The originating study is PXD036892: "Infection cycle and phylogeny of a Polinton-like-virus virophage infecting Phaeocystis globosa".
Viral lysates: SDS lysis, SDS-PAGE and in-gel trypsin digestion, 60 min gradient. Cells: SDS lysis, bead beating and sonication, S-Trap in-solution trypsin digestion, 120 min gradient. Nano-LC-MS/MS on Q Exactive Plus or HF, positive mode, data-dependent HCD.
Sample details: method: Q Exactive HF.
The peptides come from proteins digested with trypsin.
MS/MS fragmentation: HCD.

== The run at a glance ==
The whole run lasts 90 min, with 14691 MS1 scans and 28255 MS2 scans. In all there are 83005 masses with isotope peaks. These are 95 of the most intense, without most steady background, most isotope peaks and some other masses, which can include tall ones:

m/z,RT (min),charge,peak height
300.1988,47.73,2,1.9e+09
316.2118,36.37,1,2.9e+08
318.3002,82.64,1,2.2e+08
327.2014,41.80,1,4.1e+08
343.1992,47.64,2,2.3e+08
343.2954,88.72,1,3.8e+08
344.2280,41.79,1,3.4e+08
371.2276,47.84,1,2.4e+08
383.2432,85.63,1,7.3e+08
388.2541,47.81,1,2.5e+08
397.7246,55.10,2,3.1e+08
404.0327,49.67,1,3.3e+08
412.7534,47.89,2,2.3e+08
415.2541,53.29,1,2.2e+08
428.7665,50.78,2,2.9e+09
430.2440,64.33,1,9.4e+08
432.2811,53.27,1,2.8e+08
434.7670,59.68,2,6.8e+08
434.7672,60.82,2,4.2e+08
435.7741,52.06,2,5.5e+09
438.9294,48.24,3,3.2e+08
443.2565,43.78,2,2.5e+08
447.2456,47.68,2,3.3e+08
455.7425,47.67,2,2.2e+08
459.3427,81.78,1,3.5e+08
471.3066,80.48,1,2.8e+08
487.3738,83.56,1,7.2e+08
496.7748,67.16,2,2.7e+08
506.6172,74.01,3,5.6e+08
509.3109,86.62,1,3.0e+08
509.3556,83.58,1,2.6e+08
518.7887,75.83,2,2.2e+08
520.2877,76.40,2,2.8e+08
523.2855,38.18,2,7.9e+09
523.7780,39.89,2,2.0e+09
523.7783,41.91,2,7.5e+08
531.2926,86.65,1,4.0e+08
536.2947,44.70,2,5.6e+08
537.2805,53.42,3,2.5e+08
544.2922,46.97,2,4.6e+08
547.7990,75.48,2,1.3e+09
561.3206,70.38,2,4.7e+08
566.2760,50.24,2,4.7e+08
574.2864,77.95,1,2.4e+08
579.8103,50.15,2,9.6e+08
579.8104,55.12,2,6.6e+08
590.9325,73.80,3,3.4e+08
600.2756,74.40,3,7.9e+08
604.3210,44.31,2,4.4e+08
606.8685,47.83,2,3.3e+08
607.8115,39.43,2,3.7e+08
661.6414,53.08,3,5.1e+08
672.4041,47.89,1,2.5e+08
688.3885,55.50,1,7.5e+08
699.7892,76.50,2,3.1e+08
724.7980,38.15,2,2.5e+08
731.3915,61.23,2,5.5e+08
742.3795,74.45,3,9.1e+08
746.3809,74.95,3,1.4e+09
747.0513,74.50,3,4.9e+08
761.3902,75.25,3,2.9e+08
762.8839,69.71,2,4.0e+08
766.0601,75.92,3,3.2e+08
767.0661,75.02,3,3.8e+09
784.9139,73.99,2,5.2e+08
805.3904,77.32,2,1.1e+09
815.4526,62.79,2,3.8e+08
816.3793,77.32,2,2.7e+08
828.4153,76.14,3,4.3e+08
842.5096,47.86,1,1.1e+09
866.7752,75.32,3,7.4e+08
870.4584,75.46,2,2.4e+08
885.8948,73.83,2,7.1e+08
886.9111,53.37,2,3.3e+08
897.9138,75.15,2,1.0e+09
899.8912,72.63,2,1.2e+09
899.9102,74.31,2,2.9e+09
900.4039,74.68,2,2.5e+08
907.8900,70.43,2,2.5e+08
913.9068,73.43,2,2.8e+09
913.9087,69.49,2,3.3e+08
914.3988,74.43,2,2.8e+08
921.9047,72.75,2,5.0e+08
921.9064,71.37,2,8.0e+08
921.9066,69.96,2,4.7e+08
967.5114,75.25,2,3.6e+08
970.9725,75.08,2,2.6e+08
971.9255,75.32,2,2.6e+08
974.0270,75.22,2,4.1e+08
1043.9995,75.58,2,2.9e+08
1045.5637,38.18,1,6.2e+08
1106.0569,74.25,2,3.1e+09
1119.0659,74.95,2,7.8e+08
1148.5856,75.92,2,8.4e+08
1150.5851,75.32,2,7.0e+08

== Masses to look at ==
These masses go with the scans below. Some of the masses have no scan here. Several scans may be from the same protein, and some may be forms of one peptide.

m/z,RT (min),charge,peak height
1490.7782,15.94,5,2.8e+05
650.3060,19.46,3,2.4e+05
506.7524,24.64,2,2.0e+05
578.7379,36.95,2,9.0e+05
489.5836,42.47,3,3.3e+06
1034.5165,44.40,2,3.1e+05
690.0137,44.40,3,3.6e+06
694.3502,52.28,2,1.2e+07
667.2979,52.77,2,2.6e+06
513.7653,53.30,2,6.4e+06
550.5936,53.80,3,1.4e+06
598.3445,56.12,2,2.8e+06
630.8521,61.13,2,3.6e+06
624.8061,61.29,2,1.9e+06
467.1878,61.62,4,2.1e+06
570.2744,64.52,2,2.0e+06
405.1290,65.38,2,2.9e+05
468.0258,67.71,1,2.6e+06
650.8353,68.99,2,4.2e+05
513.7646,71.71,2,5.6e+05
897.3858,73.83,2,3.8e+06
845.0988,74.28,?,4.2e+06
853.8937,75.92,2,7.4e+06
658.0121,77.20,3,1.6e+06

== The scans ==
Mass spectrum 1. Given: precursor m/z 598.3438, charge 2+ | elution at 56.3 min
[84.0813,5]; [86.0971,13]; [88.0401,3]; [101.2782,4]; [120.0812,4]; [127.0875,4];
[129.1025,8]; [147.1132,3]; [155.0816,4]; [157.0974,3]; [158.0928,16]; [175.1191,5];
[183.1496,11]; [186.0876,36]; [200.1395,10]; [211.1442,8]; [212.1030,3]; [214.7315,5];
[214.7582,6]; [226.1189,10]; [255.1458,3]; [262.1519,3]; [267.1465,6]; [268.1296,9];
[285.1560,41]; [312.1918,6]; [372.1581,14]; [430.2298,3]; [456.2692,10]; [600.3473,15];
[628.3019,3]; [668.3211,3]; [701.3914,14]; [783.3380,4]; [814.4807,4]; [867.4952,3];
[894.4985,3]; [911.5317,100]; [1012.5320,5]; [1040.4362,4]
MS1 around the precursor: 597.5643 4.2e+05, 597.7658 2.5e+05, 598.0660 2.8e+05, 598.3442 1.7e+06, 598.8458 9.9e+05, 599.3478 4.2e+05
Possible identities:
#1 NAVPITPTLNR (probable)
From: Alpha-S2-casein (CSN1S2, P02663, Bos taurus), a common contaminant
Ions assigned:
Imm-L/I	86.0971
a2	158.0928
y1	175.1191
int. PI-CO	183.1496
b2	186.0876
int. PI	211.1442
b3-H2O	267.1465
b3-NH3	268.1296
b3	285.1560
int. PIT	312.1918
y8 2+	456.2692
y5	600.3473
y6	701.3914
y7	814.4807
y8-NH3	894.4985
y8	911.5317

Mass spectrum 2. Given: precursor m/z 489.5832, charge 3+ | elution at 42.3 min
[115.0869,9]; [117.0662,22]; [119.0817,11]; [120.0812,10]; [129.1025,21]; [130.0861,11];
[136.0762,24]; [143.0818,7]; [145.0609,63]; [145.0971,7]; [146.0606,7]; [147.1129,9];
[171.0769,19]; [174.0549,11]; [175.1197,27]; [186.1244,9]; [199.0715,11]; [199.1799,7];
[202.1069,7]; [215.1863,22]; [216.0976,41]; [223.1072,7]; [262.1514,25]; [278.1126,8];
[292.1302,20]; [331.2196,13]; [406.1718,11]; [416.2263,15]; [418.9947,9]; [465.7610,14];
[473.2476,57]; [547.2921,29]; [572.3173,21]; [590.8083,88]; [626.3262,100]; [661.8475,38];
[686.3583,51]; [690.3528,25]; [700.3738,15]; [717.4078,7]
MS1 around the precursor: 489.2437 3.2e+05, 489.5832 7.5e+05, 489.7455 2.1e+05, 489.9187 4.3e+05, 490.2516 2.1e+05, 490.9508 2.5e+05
Possible identities:
#1 SATRGGLGYDAIER at M+1 (outside chance)
From: DUF6816 domain-containing protein (PANT1444_LOCUS11322, A0A7S0EST6, Phaeocystis antarctica), if the peptide is right
Ions assigned:
Imm-Y	136.0762
y1	175.1197
b4	416.2263
b5	473.2476
b7-NH3	626.3262
b8	700.3738

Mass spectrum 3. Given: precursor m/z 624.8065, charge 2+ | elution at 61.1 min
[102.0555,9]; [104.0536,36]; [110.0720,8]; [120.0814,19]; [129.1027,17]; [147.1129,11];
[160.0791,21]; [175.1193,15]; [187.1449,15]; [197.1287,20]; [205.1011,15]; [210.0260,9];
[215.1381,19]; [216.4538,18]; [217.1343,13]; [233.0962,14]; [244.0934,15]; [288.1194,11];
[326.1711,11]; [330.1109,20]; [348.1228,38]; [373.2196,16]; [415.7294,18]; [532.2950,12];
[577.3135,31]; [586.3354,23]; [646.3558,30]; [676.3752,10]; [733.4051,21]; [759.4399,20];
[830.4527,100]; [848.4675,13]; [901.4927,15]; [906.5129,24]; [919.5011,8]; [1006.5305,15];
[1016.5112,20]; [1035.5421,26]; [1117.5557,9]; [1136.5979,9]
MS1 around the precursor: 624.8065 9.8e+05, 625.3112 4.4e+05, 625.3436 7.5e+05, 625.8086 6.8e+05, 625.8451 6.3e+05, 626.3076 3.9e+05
Possible identities: unassigned

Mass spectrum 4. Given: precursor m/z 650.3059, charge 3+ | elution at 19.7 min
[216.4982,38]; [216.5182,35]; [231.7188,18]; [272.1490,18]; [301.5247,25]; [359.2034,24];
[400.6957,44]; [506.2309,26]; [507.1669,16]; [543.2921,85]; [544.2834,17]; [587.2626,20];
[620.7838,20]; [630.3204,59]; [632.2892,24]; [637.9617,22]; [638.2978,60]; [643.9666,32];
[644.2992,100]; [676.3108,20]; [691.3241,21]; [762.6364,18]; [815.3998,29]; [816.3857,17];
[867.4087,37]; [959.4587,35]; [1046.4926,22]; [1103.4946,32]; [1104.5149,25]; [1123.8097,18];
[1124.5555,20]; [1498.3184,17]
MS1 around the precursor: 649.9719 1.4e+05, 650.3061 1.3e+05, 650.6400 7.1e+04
Possible identities: not identified

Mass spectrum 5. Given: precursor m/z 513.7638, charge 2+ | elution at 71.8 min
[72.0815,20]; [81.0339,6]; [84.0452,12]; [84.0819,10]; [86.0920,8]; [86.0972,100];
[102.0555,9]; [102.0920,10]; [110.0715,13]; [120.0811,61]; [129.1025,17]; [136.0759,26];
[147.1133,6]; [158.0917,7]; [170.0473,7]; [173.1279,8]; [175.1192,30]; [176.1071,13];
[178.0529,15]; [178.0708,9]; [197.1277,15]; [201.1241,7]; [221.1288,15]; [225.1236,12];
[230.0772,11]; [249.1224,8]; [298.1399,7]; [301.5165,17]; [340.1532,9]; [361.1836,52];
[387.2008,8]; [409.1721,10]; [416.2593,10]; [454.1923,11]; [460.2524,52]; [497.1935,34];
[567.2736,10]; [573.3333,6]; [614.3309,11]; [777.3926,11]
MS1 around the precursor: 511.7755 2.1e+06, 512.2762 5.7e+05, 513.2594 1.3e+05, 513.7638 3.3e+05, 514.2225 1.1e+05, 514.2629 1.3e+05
Possible identities:
#1 [Gln->pyro-Glu]-QLDNIVGER (favoured)
From: Keratin, type II cytoskeletal 6B (KRT6B, P04259, Homo sapiens) (or a close relative), a common contaminant, if the peptide is right
Ions assigned:
Imm-V	72.0815
a1	84.0452
Imm-L/I	86.0972
Imm-E	102.0555
y1-NH3	158.0917
y1	175.1192
a2	197.1277
b2	225.1236
int. DN	230.0772
b3	340.1532
y3	361.1836
b4	454.1923
y4	460.2524
b5	567.2736
y5	573.3333

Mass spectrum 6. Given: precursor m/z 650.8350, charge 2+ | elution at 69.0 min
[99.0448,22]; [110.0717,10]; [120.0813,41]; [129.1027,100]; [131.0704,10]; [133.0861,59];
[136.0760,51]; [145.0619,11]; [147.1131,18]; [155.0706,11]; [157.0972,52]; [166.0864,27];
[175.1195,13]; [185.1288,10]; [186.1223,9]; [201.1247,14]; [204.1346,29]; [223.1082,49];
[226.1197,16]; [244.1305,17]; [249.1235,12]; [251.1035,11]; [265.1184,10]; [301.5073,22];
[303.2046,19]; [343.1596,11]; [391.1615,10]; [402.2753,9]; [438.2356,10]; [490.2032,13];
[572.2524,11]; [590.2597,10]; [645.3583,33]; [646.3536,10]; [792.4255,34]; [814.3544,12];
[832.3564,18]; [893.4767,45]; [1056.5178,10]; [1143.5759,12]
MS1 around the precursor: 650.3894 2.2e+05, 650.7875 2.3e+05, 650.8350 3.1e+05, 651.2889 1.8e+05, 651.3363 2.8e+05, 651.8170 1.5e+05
Possible identities:
#1 GVSYTFGADVVGK at M+1 (secure)
From: Serine/threonine-protein phosphatase (PANT1444_LOCUS1931, A0A7S0DZG5, Phaeocystis antarctica)
Ions assigned:
Imm-F	120.0813
a2	129.1027
Imm-Y	136.0760
y1	147.1131
b2	157.0972
y2-H2O	186.1223
y2	204.1346
int. SY-CO	223.1082
b3-H2O	226.1197
b3	244.1305
int. TF	249.1235
int. SY	251.1035
int. YT	265.1184
y3	303.2046
int. GADV	343.1596
int. FGAD	391.1615
y4	402.2753
y9-H2O 2+	438.2356
y7	645.3583
y8	792.4255
y9	893.4767
y11	1143.5759

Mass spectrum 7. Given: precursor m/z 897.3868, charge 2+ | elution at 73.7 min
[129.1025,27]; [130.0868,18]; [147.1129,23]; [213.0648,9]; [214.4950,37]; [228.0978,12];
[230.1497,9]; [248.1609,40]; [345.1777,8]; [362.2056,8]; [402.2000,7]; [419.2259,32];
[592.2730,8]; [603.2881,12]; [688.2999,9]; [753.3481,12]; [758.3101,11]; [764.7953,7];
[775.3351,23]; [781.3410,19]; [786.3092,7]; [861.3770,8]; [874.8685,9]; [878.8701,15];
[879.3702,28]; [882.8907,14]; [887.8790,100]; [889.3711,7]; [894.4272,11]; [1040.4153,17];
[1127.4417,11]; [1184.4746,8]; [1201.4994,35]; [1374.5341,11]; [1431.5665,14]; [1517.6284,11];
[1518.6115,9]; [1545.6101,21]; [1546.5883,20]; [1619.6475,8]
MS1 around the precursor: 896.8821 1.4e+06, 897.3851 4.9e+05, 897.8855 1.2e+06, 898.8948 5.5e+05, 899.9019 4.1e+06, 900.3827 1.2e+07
Possible identities: unassigned

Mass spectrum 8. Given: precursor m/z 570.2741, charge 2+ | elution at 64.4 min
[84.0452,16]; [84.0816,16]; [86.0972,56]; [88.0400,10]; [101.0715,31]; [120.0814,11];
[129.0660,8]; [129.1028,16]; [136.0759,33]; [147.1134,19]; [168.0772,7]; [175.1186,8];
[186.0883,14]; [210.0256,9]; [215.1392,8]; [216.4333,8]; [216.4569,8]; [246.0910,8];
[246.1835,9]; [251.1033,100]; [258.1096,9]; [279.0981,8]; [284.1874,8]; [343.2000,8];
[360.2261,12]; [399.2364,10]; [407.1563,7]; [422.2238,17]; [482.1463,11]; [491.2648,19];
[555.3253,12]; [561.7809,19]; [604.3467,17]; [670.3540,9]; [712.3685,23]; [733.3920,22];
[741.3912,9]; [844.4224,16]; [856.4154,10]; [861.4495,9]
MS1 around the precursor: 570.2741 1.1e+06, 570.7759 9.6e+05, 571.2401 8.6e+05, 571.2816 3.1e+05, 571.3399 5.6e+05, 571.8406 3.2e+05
Possible identities:
#1 DYQELMNVK (secure)
From: Keratin, type II cytoskeletal 2 epidermal (KRT2, P35908, Homo sapiens) (or a close relative), a common contaminant
Ions assigned:
Imm-E-H2O	84.0452
Imm-K-NH3	84.0816
Imm-L/I	86.0972
a1	88.0400
Imm-Q	101.0715
y1-H2O	129.1028
Imm-Y	136.0759
y1	147.1134
int. MN	246.0910
y2	246.1835
a2	251.1033
int. QE	258.1096
b2	279.0981
y3-NH3	343.2000
y3	360.2261
b3	407.1563
y7-H2O 2+	422.2238
y4	491.2648
y5	604.3467
y6	733.3920
y7-NH3	844.4224
y7	861.4495

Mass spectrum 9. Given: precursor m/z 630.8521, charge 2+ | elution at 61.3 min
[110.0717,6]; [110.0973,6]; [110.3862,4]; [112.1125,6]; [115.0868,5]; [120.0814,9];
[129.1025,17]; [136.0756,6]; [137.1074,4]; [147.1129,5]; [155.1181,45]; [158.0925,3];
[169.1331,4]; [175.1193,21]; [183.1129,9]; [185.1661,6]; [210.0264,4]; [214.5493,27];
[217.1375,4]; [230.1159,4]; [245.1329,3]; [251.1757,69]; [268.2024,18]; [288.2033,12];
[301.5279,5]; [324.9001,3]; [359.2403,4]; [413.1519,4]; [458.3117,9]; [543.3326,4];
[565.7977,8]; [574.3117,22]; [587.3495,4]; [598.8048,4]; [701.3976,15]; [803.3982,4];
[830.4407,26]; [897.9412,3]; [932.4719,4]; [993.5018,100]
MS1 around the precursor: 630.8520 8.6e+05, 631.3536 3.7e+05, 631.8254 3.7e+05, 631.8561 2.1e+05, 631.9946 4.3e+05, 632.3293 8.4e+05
Possible identities: unassigned

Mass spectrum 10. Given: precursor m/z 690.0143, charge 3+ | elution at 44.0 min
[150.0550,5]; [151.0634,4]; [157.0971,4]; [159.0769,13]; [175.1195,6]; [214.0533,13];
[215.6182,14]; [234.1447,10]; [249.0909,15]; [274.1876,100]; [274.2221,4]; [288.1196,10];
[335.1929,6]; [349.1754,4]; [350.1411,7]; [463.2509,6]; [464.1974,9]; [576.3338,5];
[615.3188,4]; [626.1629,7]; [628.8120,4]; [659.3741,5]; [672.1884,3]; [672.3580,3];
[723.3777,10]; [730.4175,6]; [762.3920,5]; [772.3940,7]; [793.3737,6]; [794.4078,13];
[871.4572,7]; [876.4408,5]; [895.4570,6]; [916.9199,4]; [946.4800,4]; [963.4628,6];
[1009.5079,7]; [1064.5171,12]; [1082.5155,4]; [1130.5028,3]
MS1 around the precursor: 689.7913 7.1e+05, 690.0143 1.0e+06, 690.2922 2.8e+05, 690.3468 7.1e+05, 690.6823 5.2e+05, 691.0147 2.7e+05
Possible identities:
#1 SAELNKEVSTNTAM[Oxidation]IQTSK (secure)
Ions assigned:
b2	159.0769
y2	234.1447
b3	288.1196
y3	335.1929
y4	463.2509
y5	576.3338
b12-H2O 2+	628.8120
y6-CH4SO	659.3741
y6	723.3777
b7	772.3940
y7	794.4078
b8	871.4572
y8	895.4570
y17-H2O 2+	946.4800
y9	1009.5079

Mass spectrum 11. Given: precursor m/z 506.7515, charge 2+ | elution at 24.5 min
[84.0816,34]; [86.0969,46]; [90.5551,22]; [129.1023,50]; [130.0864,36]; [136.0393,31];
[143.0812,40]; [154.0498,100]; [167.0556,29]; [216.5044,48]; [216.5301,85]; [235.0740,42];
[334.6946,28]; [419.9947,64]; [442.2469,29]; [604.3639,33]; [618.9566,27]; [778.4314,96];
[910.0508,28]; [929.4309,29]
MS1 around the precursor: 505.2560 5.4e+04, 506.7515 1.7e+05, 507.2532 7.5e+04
Possible identities: unassigned

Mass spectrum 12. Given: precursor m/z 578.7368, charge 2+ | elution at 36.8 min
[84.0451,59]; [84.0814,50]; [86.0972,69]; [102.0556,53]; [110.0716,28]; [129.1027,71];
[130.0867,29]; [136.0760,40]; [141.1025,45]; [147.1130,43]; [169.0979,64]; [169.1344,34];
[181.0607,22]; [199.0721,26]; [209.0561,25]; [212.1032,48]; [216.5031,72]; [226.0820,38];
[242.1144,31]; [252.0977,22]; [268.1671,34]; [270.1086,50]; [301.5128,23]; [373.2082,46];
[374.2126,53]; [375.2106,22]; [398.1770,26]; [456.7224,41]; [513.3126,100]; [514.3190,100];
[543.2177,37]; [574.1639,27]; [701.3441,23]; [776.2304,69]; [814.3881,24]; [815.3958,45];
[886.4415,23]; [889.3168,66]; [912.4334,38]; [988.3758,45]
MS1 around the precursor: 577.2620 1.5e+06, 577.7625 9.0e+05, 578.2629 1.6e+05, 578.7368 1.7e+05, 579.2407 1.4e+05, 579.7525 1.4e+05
Possible identities: not identified

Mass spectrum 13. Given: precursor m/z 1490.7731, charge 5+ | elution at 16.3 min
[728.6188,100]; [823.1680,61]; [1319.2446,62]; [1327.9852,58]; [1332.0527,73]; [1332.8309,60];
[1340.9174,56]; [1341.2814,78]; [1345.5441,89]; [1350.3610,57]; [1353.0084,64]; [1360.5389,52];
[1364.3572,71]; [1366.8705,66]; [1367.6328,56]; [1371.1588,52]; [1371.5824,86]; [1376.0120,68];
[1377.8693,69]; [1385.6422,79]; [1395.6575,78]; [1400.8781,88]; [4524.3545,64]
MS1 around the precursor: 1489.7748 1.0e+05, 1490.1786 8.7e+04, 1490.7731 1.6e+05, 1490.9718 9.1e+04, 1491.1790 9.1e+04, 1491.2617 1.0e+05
Possible identities: unassigned

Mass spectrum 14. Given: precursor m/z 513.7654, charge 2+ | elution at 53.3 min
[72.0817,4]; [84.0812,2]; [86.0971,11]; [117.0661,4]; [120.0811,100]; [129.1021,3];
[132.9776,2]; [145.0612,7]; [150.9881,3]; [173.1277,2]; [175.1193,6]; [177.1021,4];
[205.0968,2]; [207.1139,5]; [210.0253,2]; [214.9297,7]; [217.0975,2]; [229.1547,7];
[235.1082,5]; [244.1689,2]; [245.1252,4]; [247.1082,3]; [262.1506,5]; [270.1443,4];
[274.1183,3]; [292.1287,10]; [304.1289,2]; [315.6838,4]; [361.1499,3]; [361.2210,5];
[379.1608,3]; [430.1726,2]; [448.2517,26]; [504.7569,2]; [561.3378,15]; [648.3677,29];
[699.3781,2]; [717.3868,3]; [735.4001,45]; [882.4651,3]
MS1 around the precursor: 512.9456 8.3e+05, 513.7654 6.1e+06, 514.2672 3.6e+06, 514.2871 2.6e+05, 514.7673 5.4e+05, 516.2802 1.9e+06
Possible identities:
#1 SGFSSISVSR (secure)
From: Keratin, type II cytoskeletal 6B (KRT6B, P04259, Homo sapiens) (or a close relative), a common contaminant
Ions assigned:
Imm-V	72.0817
Imm-L/I	86.0971
a2	117.0661
Imm-F	120.0811
b2	145.0612
y1	175.1193
int. GF-CO	177.1021
int. GF	205.0968
int. FS-CO	207.1139
int. FS-H2O	217.0975
int. FS	235.1082
y2-NH3	245.1252
y2	262.1506
b3-H2O	274.1183
b3	292.1287
y6-H2O 2+	315.6838
b4-H2O	361.1499
y3	361.2210
b4	379.1608
y4	448.2517
precursor-H2O 2+	504.7569
y5	561.3378
y6	648.3677
y7-H2O	717.3868
y7	735.4001
y8	882.4651

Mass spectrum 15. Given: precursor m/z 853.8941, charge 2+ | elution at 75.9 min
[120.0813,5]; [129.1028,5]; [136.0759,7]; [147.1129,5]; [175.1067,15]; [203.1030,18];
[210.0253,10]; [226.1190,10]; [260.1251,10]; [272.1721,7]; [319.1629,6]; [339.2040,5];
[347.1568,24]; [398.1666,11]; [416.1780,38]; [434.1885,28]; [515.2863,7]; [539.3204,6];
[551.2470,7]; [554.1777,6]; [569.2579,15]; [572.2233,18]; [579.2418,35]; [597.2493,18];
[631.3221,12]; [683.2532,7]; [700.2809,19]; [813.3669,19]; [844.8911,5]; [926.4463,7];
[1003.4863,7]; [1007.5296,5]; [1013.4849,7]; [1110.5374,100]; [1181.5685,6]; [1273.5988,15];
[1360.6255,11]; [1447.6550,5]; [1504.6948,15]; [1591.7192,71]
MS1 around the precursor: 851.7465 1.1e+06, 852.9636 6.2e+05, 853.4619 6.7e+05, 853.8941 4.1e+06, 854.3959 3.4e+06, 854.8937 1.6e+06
Possible identities: none found

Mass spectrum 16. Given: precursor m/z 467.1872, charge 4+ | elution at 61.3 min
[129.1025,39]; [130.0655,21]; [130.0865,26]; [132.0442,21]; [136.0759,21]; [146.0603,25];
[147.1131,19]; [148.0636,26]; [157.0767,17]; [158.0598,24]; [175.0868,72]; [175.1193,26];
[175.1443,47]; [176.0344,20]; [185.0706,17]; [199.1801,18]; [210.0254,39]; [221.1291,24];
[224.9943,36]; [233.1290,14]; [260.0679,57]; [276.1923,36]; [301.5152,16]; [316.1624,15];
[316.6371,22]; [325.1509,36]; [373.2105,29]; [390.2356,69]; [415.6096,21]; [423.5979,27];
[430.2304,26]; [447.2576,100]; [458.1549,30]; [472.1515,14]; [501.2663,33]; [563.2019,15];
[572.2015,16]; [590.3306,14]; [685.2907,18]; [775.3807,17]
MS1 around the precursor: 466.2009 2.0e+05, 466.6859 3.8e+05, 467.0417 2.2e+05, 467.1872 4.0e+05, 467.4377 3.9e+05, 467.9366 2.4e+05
Possible identities: unassigned

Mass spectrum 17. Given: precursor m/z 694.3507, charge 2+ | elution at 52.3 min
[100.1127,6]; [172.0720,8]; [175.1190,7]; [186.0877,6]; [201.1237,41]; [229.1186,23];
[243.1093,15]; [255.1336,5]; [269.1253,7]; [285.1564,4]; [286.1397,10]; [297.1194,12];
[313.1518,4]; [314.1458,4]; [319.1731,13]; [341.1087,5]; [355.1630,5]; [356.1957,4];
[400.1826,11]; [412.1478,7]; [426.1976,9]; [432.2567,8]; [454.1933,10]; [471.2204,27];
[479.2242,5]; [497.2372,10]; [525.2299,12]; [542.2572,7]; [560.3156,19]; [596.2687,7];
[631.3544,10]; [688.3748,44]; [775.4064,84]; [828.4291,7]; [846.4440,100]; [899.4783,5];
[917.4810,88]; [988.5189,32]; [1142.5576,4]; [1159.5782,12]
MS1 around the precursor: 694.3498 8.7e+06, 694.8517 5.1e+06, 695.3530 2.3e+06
Possible identities: none found

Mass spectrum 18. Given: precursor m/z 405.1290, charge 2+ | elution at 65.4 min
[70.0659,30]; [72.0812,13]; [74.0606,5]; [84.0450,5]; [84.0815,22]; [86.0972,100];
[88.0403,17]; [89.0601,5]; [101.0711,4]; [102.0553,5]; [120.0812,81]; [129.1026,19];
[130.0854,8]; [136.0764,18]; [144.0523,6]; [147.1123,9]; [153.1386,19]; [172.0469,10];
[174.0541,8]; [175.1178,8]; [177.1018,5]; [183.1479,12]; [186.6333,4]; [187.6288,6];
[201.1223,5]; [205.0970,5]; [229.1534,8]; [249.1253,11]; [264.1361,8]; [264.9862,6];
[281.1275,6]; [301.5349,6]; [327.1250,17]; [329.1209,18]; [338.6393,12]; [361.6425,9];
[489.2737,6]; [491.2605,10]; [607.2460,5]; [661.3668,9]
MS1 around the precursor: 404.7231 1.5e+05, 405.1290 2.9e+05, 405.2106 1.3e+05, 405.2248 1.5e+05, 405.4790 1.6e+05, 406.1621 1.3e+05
Possible identities: no peptide assigned

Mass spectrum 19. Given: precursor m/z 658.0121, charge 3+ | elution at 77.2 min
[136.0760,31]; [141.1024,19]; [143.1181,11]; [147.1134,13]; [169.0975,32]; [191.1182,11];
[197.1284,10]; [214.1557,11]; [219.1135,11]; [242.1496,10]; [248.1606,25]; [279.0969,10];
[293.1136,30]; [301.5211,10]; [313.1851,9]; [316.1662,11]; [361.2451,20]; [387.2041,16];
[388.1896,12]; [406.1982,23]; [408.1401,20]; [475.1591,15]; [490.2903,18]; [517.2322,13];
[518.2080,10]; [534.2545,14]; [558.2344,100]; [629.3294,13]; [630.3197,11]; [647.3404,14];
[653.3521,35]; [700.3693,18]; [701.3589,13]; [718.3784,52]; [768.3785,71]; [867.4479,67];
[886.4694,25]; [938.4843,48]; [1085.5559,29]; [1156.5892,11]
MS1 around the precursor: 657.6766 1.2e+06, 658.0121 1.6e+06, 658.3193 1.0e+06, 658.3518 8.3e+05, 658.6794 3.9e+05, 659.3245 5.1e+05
Possible identities: none found

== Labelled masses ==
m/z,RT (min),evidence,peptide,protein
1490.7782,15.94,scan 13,no label,-
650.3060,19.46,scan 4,no label,-
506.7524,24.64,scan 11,no label,-
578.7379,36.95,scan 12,no label,-
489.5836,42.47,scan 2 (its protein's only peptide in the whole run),SATRGGLGYDAIER at M+1 (only a guess),"DUF6816 domain-containing protein (A0A7S0EST6), if the peptide is right (rests on one peptide)"
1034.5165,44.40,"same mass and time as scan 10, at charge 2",SAELNKEVSTNTAM[Oxidation]IQTSK,-
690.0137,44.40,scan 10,SAELNKEVSTNTAM[Oxidation]IQTSK,-
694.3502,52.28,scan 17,no label,-
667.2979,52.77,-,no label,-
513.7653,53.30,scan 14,SGFSSISVSR,"KRT6B of Homo sapiens (or a close relative), a contaminant"
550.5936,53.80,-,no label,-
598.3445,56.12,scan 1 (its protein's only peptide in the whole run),NAVPITPTLNR,"CSN1S2 of Bos taurus, a contaminant (rests on one peptide)"
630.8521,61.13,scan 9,no label,-
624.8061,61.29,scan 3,no label,-
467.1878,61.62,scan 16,no label,-
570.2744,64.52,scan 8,DYQELMNVK,"KRT2 of Homo sapiens (or a close relative), a contaminant"
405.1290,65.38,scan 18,no label,-
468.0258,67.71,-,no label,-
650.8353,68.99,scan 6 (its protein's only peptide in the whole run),GVSYTFGADVVGK at M+1,Serine/threonine-protein phosphatase (A0A7S0DZG5) (rests on one peptide)
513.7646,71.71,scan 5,[Gln->pyro-Glu]-QLDNIVGER (uncertain),"KRT6B of Homo sapiens (or a close relative), a contaminant, if the peptide is right"
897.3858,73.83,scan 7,no label,-
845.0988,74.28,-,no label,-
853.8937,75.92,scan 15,no label,-
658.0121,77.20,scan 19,no label,-